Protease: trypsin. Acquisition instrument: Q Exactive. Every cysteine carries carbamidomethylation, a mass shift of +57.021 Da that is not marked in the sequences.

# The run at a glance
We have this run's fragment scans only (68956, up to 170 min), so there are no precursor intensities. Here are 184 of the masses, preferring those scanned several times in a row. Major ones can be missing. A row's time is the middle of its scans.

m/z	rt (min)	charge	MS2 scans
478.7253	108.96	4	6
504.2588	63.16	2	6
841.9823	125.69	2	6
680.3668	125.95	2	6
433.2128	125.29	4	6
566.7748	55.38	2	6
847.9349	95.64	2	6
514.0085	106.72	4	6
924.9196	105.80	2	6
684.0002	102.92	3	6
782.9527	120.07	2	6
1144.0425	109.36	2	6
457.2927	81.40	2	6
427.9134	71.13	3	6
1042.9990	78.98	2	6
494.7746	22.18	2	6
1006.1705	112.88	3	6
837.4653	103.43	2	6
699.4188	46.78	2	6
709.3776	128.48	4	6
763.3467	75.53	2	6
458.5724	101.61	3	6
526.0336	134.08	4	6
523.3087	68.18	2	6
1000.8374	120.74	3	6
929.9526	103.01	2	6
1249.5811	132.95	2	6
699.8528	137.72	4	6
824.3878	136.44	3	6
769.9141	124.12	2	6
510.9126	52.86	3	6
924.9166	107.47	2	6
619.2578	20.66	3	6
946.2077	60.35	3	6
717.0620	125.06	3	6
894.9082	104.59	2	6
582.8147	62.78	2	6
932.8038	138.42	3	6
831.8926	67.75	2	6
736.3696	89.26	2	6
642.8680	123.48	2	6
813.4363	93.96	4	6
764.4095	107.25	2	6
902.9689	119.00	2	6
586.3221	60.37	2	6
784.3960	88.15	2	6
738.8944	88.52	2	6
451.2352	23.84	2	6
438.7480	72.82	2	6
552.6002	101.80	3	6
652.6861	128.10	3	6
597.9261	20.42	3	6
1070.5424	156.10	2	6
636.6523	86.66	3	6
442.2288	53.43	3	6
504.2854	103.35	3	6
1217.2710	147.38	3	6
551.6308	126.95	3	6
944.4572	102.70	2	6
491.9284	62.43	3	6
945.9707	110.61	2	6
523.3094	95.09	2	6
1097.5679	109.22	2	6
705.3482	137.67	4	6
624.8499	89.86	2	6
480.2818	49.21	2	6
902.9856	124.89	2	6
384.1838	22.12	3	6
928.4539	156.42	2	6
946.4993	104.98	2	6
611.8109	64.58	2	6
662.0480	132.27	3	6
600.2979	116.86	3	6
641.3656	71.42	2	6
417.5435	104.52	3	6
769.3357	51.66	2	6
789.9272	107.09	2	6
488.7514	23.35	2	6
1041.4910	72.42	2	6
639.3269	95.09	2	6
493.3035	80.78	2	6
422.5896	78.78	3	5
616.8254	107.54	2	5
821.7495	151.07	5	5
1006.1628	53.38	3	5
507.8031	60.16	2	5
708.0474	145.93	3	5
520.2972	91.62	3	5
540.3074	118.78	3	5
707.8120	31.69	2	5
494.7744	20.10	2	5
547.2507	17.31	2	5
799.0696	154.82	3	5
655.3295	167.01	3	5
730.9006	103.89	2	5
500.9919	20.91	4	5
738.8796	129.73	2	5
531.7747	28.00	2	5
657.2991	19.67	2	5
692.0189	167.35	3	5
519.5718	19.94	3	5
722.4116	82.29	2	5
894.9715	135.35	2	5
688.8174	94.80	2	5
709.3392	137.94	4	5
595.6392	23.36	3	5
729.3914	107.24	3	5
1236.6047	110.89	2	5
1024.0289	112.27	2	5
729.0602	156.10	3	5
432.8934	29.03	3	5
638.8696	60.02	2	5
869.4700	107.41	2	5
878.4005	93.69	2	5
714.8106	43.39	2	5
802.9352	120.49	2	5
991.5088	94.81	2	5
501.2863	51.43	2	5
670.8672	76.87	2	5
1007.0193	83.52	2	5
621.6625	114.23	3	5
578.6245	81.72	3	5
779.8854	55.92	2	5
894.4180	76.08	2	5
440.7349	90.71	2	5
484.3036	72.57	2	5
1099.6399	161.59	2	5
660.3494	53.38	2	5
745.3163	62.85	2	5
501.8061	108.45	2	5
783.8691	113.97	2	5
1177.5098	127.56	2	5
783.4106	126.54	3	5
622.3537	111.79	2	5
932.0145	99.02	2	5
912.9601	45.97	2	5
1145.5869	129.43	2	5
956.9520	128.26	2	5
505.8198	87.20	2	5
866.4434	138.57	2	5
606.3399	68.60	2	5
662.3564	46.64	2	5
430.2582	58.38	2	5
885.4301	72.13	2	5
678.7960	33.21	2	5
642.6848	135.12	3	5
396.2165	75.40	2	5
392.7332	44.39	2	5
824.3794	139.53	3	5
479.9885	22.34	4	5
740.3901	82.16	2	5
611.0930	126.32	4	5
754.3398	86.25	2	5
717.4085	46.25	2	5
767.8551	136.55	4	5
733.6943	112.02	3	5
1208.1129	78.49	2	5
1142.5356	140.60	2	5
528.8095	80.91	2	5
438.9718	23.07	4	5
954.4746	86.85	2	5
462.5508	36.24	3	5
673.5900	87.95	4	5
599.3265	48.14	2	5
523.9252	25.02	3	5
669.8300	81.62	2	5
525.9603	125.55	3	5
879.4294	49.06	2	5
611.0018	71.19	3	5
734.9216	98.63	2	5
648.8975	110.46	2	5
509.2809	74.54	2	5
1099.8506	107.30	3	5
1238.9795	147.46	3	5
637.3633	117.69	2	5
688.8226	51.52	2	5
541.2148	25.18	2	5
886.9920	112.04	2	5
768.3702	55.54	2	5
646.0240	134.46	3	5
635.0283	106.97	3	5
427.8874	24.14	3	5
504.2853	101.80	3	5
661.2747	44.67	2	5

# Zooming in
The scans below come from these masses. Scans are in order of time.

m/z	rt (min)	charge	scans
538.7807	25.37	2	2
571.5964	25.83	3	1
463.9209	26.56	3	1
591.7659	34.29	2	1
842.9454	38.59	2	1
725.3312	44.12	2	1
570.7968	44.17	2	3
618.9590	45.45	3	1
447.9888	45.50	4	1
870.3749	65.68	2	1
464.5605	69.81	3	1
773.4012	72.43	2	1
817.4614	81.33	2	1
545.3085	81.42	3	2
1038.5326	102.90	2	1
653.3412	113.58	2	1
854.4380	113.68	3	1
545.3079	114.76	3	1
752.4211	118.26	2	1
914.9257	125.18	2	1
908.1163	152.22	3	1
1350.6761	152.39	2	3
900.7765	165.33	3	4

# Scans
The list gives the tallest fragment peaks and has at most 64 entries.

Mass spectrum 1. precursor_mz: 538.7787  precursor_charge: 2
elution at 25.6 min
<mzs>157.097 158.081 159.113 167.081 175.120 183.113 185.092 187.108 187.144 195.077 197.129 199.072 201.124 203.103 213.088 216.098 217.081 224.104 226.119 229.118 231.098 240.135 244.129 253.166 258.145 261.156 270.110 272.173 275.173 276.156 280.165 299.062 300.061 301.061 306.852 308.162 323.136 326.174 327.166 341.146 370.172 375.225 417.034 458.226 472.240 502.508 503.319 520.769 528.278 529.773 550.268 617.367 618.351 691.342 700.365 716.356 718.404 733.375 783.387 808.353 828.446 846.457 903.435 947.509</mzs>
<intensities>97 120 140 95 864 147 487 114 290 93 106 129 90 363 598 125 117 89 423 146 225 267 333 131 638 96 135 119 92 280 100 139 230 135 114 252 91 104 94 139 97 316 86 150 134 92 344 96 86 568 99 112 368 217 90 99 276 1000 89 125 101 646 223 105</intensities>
Hits: {"ETLDDKVEK": "99%"}
Peak assignments: int. LD-CO at 201.12, a2 at 203.10, b2-H2O at 213.09, int. LD at 229.12, b2 at 231.10, int. DK at 244.13, y2-H2O at 258.15, y2 at 276.16, b3-H2O at 326.17, y3 at 375.23, int. DDKV at 458.23, int. LDDK at 472.24, y4 at 503.32, precursor-H2O^2 at 529.77, y5 at 618.35, y6-NH3 at 716.36, y6 at 733.38, b7-H2O at 783.39, y7-H2O at 828.45, y7 at 846.46, y8 at 947.51

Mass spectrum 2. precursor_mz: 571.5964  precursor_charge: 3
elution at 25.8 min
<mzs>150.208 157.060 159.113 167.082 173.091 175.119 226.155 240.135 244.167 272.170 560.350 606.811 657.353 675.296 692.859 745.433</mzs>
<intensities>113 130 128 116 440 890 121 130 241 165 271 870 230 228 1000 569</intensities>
Hits: unknown

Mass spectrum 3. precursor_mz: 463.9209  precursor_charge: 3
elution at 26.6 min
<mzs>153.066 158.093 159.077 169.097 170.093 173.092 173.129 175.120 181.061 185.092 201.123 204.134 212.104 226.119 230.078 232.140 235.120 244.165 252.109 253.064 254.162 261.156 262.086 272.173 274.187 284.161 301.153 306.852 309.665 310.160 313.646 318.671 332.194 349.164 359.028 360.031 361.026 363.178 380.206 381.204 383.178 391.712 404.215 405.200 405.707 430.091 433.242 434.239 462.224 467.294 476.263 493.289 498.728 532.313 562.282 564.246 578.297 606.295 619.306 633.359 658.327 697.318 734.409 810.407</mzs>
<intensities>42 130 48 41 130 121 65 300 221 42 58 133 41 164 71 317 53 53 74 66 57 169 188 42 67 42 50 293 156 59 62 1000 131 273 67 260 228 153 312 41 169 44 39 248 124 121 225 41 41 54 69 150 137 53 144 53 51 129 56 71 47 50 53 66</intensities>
Hits: not identified

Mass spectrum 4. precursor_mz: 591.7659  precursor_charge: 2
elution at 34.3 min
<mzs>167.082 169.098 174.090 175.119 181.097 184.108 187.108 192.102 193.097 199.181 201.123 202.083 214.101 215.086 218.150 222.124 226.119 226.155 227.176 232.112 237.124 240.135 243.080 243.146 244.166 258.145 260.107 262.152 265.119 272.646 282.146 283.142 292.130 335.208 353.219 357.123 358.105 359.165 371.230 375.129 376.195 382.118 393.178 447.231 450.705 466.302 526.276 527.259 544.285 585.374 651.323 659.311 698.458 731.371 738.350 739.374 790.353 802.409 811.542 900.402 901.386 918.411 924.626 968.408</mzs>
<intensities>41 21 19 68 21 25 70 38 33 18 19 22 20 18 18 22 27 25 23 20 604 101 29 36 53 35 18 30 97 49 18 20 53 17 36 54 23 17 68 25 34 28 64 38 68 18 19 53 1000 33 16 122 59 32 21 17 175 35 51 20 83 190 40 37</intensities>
Hits: {"TYQMDPANSR": "99%"}
Peak assignments: int. PA at 169.10, y1 at 175.12, int. NS at 202.08, int. QM-CO at 232.11, a2 at 237.12, int. QM at 260.11, y2 at 262.15, b2 at 265.12, y5^2 at 272.65, int. PAN at 283.14, int. YQ at 292.13, y3-NH3 at 359.17, y3 at 376.20, b3 at 393.18, y4 at 447.23, y8-H2O^2 at 450.71, y5-H2O at 526.28, y5-NH3 at 527.26, y5 at 544.29, y6 at 659.31, y7 at 790.35, y8-H2O at 900.40, y8-NH3 at 901.39, y8 at 918.41

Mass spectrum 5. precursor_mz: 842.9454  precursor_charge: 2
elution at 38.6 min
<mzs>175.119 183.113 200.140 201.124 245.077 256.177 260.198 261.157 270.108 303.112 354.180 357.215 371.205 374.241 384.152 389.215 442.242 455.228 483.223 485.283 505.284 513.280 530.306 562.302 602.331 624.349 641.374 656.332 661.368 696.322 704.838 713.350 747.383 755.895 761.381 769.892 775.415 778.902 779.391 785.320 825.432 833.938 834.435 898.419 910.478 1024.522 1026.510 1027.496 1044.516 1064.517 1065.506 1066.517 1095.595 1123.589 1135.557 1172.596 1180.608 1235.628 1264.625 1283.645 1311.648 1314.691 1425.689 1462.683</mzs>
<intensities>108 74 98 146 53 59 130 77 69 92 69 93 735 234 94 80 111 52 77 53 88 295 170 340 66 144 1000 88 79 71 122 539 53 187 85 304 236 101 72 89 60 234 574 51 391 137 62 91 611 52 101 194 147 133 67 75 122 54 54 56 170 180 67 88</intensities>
Hits: {"RVDAAKPGDNVGMNIK": "99%"}
Peak assignments: int. AK at 200.14, b2 at 256.18, y2 at 260.20, int. PGD at 270.11, int. GMN at 303.11, b3-NH3 at 354.18, y3-NH3 at 357.22, b3 at 371.21, y3 at 374.24, int. PGDN at 384.15, b4 at 442.24, int. PGDNV at 483.22, a5 at 485.28, y4 at 505.28, b5 at 513.28, y5 at 562.30, b6-NH3 at 624.35, b6 at 641.37, b13^2 at 656.33, y6 at 661.37, b14-NH3^2 at 704.84, b14^2 at 713.35, y15-H2O^2 at 755.90, b15-NH3^2 at 761.38, b15^2 at 769.89, y7 at 775.42, precursor-H2O^2 at 833.94, precursor-NH3^2 at 834.44, b9 at 910.48, b10 at 1024.52, y10-H2O at 1026.51, y10-NH3 at 1027.50, y10 at 1044.52, a11 at 1095.60, b11 at 1123.59, b12 at 1180.61, b13 at 1311.65, y13 at 1314.69, b14 at 1425.69

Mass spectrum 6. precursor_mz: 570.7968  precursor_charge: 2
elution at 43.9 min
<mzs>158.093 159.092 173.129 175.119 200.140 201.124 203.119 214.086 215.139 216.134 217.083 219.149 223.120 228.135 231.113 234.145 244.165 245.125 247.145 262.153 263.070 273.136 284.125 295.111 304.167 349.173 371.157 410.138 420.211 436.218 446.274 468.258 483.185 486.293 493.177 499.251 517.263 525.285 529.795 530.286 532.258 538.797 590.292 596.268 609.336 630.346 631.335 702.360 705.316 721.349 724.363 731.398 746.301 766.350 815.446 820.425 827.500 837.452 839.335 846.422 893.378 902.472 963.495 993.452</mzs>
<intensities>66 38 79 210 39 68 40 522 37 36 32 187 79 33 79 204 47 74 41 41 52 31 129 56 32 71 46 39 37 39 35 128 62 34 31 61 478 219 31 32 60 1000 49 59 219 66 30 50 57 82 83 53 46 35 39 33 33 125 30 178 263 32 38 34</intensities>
Hits: {"M(+15.99)RLDYALSR": "99%"}
Peak assignments: y1-NH3 at 158.09, y1 at 175.12, y2-NH3 at 245.13, y2 at 262.15, y4 at 446.27, b4-CH4SO at 468.26, b4 at 532.26, precursor-CH4SO^2 at 538.80, y5 at 609.34, b6-CH4SO at 702.36, y6 at 724.36, b6 at 766.35, b7-CH4SO at 815.45, y7-NH3 at 820.43, y7 at 837.45, b8-CH4SO at 902.47
Likely co-fragmented peptide: FVGMDETGQR (2+, m/z 570.26): b2 at 247.15, b3 at 304.17, y5 at 590.29, y6 at 705.32, y8 at 893.38

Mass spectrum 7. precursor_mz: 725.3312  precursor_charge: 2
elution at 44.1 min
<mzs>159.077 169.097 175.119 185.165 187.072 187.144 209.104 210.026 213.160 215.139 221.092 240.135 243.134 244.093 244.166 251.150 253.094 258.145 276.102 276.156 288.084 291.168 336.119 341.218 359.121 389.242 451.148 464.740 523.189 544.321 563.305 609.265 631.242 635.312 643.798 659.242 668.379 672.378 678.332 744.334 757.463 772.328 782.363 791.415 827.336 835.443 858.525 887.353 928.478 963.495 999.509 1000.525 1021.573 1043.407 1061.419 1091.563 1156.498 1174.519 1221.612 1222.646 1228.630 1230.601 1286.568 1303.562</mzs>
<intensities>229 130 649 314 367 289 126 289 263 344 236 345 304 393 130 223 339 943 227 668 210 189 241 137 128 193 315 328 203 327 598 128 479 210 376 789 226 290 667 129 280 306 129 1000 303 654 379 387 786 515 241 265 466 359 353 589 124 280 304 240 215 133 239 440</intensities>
Hits: {"YGDDAHLDSSLEK": "99%"}
Peak assignments: int. DA-CO at 159.08, int. DA at 187.07, int. AH at 209.10, int. LE-CO at 215.14, b2 at 221.09, int. LE at 243.13, int. HL at 251.15, y2-H2O at 258.15, y2 at 276.16, int. GDD at 288.08, b3 at 336.12, int. GDDA at 359.12, y3 at 389.24, b4 at 451.15, y8^2 at 464.74, y5 at 563.31, y12^2 at 643.80, b6 at 659.24, y6 at 678.33, a7 at 744.33, b7 at 772.33, y7 at 791.42, b8 at 887.35, y8 at 928.48, y9 at 999.51, b10-H2O at 1043.41, b10 at 1061.42, b11-H2O at 1156.50

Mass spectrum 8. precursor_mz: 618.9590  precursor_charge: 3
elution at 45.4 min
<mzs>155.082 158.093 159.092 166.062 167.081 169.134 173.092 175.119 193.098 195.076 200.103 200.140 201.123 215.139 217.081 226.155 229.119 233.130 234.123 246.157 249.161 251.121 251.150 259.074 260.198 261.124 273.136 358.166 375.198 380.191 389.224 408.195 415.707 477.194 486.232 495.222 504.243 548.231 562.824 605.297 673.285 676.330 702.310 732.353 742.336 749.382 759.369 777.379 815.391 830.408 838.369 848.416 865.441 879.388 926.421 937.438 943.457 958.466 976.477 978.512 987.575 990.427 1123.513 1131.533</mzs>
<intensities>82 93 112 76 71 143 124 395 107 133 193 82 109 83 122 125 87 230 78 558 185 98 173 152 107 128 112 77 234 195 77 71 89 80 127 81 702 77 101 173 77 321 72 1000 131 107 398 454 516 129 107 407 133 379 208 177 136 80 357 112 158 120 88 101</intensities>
Hits: {"KPYSEATAQM(+15.99)IDEEAR": "99%"}
Peak assignments: int. AT-H2O at 155.08, y1-NH3 at 158.09, int. AT at 173.09, y1 at 175.12, int. AQ at 200.10, int. ID-CO at 201.12, int. SE at 217.08, b2 at 226.16, int. ID at 229.12, int. PY-CO at 233.13, y2 at 246.16, int. PY at 261.12, y3 at 375.20, b7-H2O^2 at 380.19, b3 at 389.22, b8-H2O^2 at 415.71, y4-H2O at 486.23, y8-H2O^2 at 495.22, y4 at 504.24, b5 at 605.30, b6 at 676.33, y6 at 732.35, a7 at 749.38, b7-H2O at 759.37, b7 at 777.38, y7-CH4SO at 815.39, b8-H2O at 830.41, b8 at 848.42, y7 at 879.39, b9-H2O at 958.47, b9 at 976.48, y8-NH3 at 990.43, b10 at 1123.51

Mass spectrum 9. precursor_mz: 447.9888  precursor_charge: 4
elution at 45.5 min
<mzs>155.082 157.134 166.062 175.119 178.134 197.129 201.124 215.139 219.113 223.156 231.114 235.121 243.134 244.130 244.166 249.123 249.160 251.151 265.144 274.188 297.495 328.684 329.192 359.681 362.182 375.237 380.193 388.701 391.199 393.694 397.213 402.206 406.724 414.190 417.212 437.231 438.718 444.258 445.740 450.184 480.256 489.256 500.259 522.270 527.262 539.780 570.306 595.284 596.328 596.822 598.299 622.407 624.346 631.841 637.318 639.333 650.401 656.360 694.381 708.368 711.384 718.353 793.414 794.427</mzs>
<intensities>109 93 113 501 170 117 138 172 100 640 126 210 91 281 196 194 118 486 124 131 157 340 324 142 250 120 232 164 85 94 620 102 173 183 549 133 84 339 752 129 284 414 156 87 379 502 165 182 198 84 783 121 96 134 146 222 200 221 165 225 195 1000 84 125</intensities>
Hits: {"HIEFALTSPHGGGRPGR": "99%"}
Peak assignments: int. PG at 155.08, y1 at 175.12, int. LT-H2O at 197.13, int. LT at 215.14, int. FA at 219.11, a2 at 223.16, int. PH at 235.12, int. IE at 243.13, b2 at 251.15, y8^3 at 265.14, y9^3 at 297.50, y7^2 at 328.68, y3 at 329.19, b3-H2O at 362.18, b3 at 380.19, y8-NH3^2 at 388.70, y8^2 at 397.21, b7^2 at 406.72, y9-NH3^2 at 437.23, y9^2 at 445.74, y10^2 at 489.26, b4 at 527.26, y11^2 at 539.78, a5 at 570.31, y12^2 at 596.33, b5 at 598.30, y13^2 at 631.84, y7-NH3 at 639.33, y7 at 656.36, b6 at 711.38, y8 at 793.41, b7-H2O at 794.43

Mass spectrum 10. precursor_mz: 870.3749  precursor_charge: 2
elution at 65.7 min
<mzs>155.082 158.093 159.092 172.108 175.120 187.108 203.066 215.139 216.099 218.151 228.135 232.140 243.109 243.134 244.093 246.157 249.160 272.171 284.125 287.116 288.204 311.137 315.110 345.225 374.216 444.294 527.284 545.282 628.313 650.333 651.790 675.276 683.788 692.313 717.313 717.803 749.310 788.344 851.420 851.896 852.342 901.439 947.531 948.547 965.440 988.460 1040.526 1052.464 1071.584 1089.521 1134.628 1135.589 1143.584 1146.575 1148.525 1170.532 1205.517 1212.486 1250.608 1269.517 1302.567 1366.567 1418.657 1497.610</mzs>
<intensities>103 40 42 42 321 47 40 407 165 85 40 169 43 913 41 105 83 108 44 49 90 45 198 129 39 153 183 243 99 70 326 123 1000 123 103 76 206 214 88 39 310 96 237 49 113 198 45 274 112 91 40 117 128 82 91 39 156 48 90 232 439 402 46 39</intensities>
Hits: {"IEMPGCSLCM(+15.99)GNQAR": "99%"}
Peak assignments: int. PG at 155.08, y1-NH3 at 158.09, y1 at 175.12, a2 at 215.14, int. NQ at 243.11, b2 at 243.13, y2 at 246.16, int. PGC at 315.11, y3 at 374.22, y5 at 545.28, y12-CH4SO^2 at 651.79, y12^2 at 683.79, y6 at 692.31, y13-CH4SO^2 at 717.31, y13^2 at 749.31, y7-CH4SO at 788.34, y7 at 852.34, y8-CH4SO at 901.44, y8 at 965.44, y9-CH4SO at 988.46, y9 at 1052.46, y11-CH4SO at 1205.52, y10 at 1212.49, y11 at 1269.52, y12-CH4SO at 1302.57, y12 at 1366.57, y13 at 1497.61

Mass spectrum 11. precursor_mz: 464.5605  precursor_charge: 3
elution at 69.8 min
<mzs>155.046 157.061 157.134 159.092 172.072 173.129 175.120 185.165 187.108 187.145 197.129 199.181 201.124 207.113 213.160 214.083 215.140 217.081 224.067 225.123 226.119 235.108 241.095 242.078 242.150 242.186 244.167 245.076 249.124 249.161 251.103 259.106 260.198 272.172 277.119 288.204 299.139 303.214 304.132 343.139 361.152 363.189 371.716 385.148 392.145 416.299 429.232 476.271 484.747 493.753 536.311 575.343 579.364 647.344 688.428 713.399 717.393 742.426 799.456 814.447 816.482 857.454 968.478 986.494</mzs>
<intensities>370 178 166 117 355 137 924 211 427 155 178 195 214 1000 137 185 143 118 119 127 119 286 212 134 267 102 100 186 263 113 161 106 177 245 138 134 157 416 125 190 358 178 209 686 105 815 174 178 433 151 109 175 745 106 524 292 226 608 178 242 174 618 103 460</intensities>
Hits: {"GNSFEDYYLKR": "99%"}
Peak assignments: b2-NH3 at 155.05, b2 at 172.07, y1 at 175.12, int. SF-CO at 207.11, int. ED-CO at 217.08, int. SF at 235.11, b3-H2O at 241.10, b3-NH3 at 242.08, int. LK at 242.19, int. ED at 245.08, int. FE-CO at 249.12, b3 at 259.11, int. FE at 277.12, y2 at 303.21, y5^2 at 371.72, int. FED at 392.15, y3 at 416.30, y6^2 at 429.23, y7-H2O^2 at 484.75, y7^2 at 493.75, y4 at 579.36, y5 at 742.43, y6 at 857.45, y7-H2O at 968.48, y7 at 986.49

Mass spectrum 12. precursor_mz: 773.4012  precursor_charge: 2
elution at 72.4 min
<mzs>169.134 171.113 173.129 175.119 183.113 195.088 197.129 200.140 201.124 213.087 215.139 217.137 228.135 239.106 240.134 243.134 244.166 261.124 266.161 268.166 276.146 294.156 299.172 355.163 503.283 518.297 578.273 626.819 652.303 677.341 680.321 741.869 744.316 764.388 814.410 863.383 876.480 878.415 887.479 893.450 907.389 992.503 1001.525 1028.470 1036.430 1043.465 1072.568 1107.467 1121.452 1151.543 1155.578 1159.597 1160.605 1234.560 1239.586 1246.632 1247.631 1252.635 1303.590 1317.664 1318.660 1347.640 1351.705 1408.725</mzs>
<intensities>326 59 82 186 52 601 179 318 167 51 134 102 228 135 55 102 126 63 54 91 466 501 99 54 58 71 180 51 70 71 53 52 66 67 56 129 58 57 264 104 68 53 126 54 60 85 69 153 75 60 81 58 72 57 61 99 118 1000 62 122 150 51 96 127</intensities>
Hits: {"HGVPYVQENVFTR": "99%"}
Peak assignments: int. VP-CO at 169.13, y1 at 175.12, b2 at 195.09, int. VP at 197.13, int. VQ-CO at 200.14, int. VQ at 228.14, int. PY at 261.12, a3 at 266.16, b3-H2O at 276.15, b3 at 294.16, y10^2 at 626.82, b12-H2O^2 at 677.34, precursor-H2O^2 at 764.39, y7 at 893.45, y9 at 1155.58, y10 at 1252.64, y11 at 1351.71, y12 at 1408.73

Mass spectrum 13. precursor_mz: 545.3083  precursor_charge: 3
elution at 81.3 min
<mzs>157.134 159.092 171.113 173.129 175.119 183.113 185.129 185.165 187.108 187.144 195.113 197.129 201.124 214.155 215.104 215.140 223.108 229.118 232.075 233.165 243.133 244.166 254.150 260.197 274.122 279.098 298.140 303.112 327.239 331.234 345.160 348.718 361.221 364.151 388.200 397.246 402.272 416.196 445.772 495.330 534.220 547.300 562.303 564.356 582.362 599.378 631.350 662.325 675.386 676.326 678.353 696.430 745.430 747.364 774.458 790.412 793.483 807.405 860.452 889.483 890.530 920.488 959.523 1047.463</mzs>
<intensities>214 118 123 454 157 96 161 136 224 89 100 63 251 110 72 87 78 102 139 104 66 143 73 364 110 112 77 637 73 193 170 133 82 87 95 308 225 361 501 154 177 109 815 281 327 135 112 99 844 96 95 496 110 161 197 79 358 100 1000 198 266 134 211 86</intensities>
Hits: {"LEKIFNDVICAALK": "99%"}
Peak assignments: a2 at 215.14, b2 at 243.13, y2 at 260.20, int. CAA at 303.11, y3 at 331.23, int. ICA at 345.16, y4 at 402.27, int. ICAA at 416.20, y5 at 562.30, y6 at 675.39, b6 at 745.43, y7 at 774.46, b7 at 860.45, y8 at 889.48, b8 at 959.52

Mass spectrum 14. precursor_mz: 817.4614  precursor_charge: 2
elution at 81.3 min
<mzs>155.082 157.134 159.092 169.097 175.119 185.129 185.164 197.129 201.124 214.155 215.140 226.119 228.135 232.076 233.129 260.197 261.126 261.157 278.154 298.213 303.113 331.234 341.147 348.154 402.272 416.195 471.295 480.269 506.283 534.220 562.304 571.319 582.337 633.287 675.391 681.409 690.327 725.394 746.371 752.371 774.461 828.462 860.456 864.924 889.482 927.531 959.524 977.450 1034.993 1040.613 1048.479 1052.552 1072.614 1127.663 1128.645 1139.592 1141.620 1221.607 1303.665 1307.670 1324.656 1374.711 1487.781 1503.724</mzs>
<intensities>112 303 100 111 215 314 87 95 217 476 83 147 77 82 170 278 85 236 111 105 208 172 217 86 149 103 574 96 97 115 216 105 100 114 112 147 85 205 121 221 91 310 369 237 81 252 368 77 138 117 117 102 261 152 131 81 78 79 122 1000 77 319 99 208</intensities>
The same neutral mass as scan 13, at another charge and at about the same time. Recurring here: that scan's b8, y2, y3, y4, y5, y6, y7 and y8.
Hits: {"LEKIFNDVICAALK": "99%"}
Peak assignments: a2 at 215.14, y2 at 260.20, int. CAA at 303.11, y3 at 331.23, y4 at 402.27, int. ICAA at 416.20, b8^2 at 480.27, y5 at 562.30, y6 at 675.39, y7 at 774.46, b7 at 860.46, y8 at 889.48, b8 at 959.52, b9 at 1072.61, b11 at 1303.67, b12 at 1374.71, b13 at 1487.78

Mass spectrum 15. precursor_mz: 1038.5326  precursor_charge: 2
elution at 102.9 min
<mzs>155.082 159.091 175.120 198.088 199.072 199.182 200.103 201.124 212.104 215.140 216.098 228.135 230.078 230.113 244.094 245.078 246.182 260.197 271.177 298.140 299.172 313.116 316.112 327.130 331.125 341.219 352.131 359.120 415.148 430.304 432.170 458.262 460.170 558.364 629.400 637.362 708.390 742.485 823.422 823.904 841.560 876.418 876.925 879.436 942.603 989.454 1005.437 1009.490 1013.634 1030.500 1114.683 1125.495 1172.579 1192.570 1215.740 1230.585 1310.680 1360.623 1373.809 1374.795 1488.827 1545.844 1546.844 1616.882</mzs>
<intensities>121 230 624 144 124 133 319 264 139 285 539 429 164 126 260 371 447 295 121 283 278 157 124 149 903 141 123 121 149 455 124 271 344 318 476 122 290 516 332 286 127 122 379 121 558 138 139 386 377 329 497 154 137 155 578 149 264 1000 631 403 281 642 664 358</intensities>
Hits: {"TNDEAGDGTTTATVLAQAIVK": "99%"}
Peak assignments: b2-H2O at 198.09, b2-NH3 at 199.07, int. AQ at 200.10, int. TV at 201.12, b2 at 216.10, int. ND at 230.08, int. AGD at 244.09, int. DE at 245.08, y2 at 246.18, b3-H2O at 313.12, int. DEA at 316.11, b3 at 331.13, int. NDE at 359.12, y4 at 430.30, a4 at 432.17, b4 at 460.17, y5 at 558.36, y6 at 629.40, y7 at 742.49, y8 at 841.56, y9 at 942.60, y10 at 1013.63, y11 at 1114.68, y12 at 1215.74, y14 at 1373.81, y15 at 1488.83, y16 at 1545.84, y16+i at 1546.84, y17 at 1616.88

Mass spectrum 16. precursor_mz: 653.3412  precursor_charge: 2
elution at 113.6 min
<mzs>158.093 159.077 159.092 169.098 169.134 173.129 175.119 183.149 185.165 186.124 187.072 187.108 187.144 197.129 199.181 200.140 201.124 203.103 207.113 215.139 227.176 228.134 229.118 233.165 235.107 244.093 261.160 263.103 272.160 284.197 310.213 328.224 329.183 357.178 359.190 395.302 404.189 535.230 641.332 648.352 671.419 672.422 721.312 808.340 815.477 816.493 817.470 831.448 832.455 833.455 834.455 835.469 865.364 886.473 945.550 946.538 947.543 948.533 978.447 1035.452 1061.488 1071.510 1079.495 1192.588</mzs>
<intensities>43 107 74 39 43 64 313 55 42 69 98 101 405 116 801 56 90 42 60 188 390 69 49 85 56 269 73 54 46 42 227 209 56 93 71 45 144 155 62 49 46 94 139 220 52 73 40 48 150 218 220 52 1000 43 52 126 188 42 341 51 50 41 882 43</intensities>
Hits: {"LLTLGSWMGGDR": "99%"}
Peak assignments: y1-NH3 at 158.09, immonium W at 159.09, y1 at 175.12, int. LT-CO at 187.14, int. LT-H2O at 197.13, a2 at 199.18, int. LT at 215.14, b2 at 227.18, int. TLG at 272.16, b3-H2O at 310.21, b3 at 328.22, int. TLGS at 359.19, y4 at 404.19, y5 at 535.23, y6 at 721.31, y7 at 808.34, y8 at 865.36, y9 at 978.45, y10-H2O at 1061.49, y10 at 1079.50, y11 at 1192.59

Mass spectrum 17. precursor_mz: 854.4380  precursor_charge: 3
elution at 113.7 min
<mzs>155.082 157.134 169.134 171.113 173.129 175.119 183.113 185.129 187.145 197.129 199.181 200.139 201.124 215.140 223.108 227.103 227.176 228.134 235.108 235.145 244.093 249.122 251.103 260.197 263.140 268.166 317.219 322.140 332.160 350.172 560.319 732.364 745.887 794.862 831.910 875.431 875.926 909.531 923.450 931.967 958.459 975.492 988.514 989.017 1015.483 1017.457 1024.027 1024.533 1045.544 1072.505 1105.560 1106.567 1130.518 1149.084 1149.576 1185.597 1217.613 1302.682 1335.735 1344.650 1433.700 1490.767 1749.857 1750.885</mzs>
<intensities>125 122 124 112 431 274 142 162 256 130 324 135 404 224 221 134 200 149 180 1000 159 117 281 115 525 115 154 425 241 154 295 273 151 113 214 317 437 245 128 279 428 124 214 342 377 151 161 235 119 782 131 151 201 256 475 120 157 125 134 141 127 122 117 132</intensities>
Hits: {"YVSYALLSGDSSVLEDRCLNGLK via the M+2 peak": "99%"}
Peak assignments: a2 at 235.15, y2 at 260.20, b2 at 263.14, y3 at 317.22, int. SYA at 322.14, b3-H2O at 332.16, b3 at 350.17, y13^2 at 745.89, y15^2 at 831.91, y16^2 at 875.43, y16^2+i at 875.93, y17-NH3^2 at 923.45, y17^2 at 931.97, y8 at 975.49, y18^2 at 988.51, y18^2+i at 989.02, y19^2 at 1024.03, y19^2+i at 1024.53, y20^2 at 1105.56, y21^2 at 1149.08, y21^2+i at 1149.58, y13 at 1490.77, y16 at 1749.86

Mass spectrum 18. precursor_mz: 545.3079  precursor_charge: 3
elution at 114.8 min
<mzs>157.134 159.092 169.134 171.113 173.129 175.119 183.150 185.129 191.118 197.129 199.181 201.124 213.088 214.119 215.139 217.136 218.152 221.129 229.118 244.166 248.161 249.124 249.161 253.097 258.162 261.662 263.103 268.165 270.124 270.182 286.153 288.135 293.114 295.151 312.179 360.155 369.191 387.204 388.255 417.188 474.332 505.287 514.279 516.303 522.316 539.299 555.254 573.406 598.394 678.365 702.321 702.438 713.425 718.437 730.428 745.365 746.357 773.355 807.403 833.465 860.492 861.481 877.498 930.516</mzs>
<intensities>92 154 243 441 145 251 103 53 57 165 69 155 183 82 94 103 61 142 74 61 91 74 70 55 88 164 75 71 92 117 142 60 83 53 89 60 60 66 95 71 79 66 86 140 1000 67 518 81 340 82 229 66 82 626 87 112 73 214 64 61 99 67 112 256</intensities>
Hits: {"AVVWTFPDPVPLHR": "99%"}
Peak assignments: immonium W at 159.09, b2 at 171.11, y1 at 175.12, y4^2 at 261.66, b3 at 270.18, y2-NH3 at 295.15, y2 at 312.18, int. FPD at 360.16, int. VWT-H2O at 369.19, int. VWT at 387.20, y4-NH3 at 505.29, y4 at 522.32, y9^2 at 539.30, y6 at 718.44, y7 at 833.47, y8 at 930.52
Likely co-fragmented peptide: REPGDFAFDPLGLAK (3+, m/z 544.96): y2 at 218.15, b2 at 286.15, y4 at 388.26, b5 at 555.25, y6 at 598.39, b6 at 702.32, y7 at 713.43, b7 at 773.36, y8 at 860.49

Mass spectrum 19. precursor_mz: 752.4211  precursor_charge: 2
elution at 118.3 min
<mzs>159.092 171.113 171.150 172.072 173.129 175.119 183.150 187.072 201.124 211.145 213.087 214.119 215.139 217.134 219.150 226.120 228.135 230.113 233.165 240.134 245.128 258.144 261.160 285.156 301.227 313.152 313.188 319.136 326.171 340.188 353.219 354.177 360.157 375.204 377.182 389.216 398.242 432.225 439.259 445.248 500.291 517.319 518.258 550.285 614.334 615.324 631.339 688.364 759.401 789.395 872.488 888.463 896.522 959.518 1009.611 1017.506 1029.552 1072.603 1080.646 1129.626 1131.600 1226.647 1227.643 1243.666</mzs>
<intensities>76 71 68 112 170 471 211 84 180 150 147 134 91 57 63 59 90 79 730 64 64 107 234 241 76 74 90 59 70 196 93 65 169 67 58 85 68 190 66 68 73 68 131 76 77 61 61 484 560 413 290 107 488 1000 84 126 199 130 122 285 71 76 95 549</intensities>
Hits: {"FINGLSLAGIEVDR": "99%"}
Peak assignments: int. GL at 171.11, int. NG at 172.07, int. LS-CO at 173.13, y1 at 175.12, int. LS at 201.12, int. IN at 228.14, a2 at 233.17, int. GLS-H2O at 240.13, int. GLS at 258.14, b2 at 261.16, int. ING at 285.16, b3 at 375.20, y3 at 389.22, int. INGL at 398.24, b4 at 432.23, y4 at 518.26, b6-H2O at 614.33, y5 at 631.34, y6 at 688.36, y7 at 759.40, y8 at 872.49, y9 at 959.52, y10 at 1072.60, y11 at 1129.63, y12-NH3 at 1226.65, y12-NH3+i at 1227.64, y12 at 1243.67

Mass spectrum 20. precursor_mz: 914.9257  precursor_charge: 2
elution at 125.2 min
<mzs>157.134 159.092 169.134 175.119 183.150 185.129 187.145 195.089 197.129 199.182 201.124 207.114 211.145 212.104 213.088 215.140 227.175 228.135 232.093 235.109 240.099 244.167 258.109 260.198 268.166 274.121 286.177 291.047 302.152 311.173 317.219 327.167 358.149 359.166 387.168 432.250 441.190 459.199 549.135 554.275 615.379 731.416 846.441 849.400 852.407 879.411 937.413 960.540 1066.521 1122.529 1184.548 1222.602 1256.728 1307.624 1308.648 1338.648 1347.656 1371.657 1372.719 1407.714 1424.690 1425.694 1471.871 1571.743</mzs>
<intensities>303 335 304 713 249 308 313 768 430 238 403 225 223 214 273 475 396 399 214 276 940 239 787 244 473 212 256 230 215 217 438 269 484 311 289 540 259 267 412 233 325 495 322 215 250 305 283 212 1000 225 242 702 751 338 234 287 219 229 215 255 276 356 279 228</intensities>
Hits: {"EQFSDGVGYDWIDGLK": "99%"}
Peak assignments: immonium W at 159.09, b2-H2O at 240.10, b2 at 258.11, y2 at 260.20, y3 at 317.22, b3-H2O at 387.17, y4 at 432.25, y6 at 731.42, y7 at 846.44, y9 at 1066.52, y11 at 1222.60, y13 at 1424.69, y13+i at 1425.69, y14 at 1571.74

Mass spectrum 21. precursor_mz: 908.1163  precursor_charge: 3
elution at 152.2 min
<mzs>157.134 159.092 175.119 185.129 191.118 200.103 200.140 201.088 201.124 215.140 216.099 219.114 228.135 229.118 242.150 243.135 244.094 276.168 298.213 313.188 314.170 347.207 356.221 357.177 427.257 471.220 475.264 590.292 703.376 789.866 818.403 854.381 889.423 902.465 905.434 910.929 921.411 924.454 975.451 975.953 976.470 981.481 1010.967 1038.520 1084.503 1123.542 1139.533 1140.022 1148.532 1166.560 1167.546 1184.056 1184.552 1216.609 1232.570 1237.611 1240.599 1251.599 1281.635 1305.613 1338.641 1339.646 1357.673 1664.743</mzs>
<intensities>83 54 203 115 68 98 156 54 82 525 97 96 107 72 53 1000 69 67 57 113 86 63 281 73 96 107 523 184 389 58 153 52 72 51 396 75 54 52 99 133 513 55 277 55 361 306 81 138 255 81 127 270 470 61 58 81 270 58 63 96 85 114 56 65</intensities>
Hits: {"LELAQFAELEAFSQFASDLDQATR plus a sodium ion in place of a proton (+21.982 Da), site not determined": "90%"}
Peak assignments: int. LA-CO at 157.13, y1 at 175.12, int. LA at 185.13, int. FA-CO at 191.12, int. AQ at 200.10, int. AE at 201.09, int. DL-CO at 201.12, a2 at 215.14, int. SQ at 216.10, int. FA at 219.11, int. DL at 229.12, b2 at 243.14, int. DQ at 244.09, y2 at 276.17, int. LAQ at 313.19, int. ELA at 314.17, y3 at 347.21, b3 at 356.22, int. LDQ at 357.18, b4 at 427.26, y4 at 475.26, y5 at 590.29, y6 at 703.38, y7 at 818.40, y15^2 at 854.38, b8 at 902.47, y8 at 905.43, y16^2 at 910.93, y17^2 at 975.45, y17^2+i at 975.95, y9 at 976.47, y18^2 at 1010.97, y19^2 at 1084.50, y10 at 1123.54, y20-H2O^2 at 1139.53, y20-NH3^2 at 1140.02, y20^2 at 1148.53, y21^2 at 1184.06, y21^2+i at 1184.55, b11 at 1237.61, y22^2 at 1240.60, y11 at 1251.60, y12 at 1338.64, y12+i at 1339.65

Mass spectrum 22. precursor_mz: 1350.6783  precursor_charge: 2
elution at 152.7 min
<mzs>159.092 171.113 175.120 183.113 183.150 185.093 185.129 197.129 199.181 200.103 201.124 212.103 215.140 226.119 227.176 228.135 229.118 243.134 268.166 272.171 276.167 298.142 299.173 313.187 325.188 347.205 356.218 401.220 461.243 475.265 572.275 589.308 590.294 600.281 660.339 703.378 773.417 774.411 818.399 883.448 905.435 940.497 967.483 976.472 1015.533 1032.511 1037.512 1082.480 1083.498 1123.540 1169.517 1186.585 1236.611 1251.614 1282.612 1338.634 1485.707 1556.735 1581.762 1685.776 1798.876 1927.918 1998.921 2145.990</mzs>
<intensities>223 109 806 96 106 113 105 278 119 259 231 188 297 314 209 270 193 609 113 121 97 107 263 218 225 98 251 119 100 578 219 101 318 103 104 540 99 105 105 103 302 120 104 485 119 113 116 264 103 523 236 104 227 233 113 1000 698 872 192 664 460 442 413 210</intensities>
Compared with scan 21, the neutral mass is about 21.99 Da lighter. Recurring here: scan 21's y5, y6, y7, y8, y9, y10, y11 and y12.
Hits: {"LELAQFAELEAFSQFASDLDQATR": "99%"}
Peak assignments: y1 at 175.12, int. LA at 185.13, int. AQ at 200.10, int. DL-CO at 201.12, a2 at 215.14, int. DL at 229.12, b2 at 243.13, y2 at 276.17, int. LAQ at 313.19, y3 at 347.21, b3 at 356.22, int. FAEL at 461.24, y4 at 475.27, y5-H2O at 572.28, y5 at 590.29, y6 at 703.38, b7 at 773.42, y7 at 818.40, y8 at 905.44, y9 at 976.47, b9 at 1015.53, y10 at 1123.54, y11 at 1251.61, y12 at 1338.63, y13 at 1485.71, y14 at 1556.74, y15 at 1685.78, y16 at 1798.88, y17 at 1927.92, y18 at 1998.92, y19 at 2145.99

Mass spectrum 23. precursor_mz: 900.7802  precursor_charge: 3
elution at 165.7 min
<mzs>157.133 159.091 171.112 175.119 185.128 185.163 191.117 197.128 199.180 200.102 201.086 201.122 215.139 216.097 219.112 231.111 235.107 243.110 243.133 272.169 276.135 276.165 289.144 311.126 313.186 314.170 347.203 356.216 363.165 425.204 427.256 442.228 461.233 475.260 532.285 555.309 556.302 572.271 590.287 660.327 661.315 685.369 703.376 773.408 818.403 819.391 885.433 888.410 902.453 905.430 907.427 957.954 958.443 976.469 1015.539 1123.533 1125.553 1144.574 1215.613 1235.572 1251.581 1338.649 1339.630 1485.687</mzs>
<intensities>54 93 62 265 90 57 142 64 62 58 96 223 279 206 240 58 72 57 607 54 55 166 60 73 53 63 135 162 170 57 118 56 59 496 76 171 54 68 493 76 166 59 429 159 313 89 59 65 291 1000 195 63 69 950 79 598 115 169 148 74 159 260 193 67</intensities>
Same neutral mass as scan 22, in a different charge state, but 13 min later. Recurring here: that scan's y5, y6, y7, y8, y9, y10, y12 and y13.
Hits: {"LELAQFAELEAFSQFASDLDQATR": "99%"}
Peak assignments: int. LA-CO at 157.13, y1 at 175.12, int. LA at 185.13, int. FA-CO at 191.12, int. AQ at 200.10, int. AE at 201.09, a2 at 215.14, int. SQ at 216.10, int. FA at 219.11, int. FS at 235.11, b2 at 243.13, int. QF at 276.14, y2 at 276.17, int. LAQ at 313.19, int. ELA at 314.17, y3 at 347.20, b3 at 356.22, int. FSQ at 363.17, b4 at 427.26, int. ELAQ at 442.23, y4 at 475.26, b5 at 555.31, y5-H2O at 572.27, y5 at 590.29, y12-NH3^2 at 661.32, y6-H2O at 685.37, y6 at 703.38, b7 at 773.41, y7 at 818.40, b8-NH3 at 885.43, y8-NH3 at 888.41, b8 at 902.45, y8 at 905.43, y9-H2O at 958.44, y9 at 976.47, b9 at 1015.54, y10 at 1123.53, b10 at 1144.57, b11 at 1215.61, y11 at 1251.58, y12 at 1338.65, y13 at 1485.69

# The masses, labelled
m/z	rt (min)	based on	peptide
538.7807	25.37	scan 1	ETLDDKVEK
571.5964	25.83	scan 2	no label
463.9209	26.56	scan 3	no label
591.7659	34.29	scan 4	TYQMDPANSR
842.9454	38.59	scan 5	RVDAAKPGDNVGMNIK
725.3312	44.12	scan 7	YGDDAHLDSSLEK
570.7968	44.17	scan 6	M(+15.99)RLDYALSR
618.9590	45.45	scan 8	KPYSEATAQM(+15.99)IDEEAR
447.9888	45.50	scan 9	HIEFALTSPHGGGRPGR
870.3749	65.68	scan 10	IEMPGCSLCM(+15.99)GNQAR
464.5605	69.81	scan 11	GNSFEDYYLKR
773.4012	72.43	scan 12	HGVPYVQENVFTR
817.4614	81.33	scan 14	LEKIFNDVICAALK
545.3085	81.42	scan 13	LEKIFNDVICAALK
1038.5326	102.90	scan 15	TNDEAGDGTTTATVLAQAIVK
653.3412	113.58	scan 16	LLTLGSWMGGDR
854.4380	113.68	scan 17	YVSYALLSGDSSVLEDRCLNGLK via the M+2 peak
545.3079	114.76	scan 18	AVVWTFPDPVPLHR
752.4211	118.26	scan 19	FINGLSLAGIEVDR
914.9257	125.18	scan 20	EQFSDGVGYDWIDGLK
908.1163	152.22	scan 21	LELAQFAELEAFSQFASDLDQATR with a sodium ion in place of a proton (+21.982 Da) (unlocalised)
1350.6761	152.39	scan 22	LELAQFAELEAFSQFASDLDQATR
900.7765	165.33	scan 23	LELAQFAELEAFSQFASDLDQATR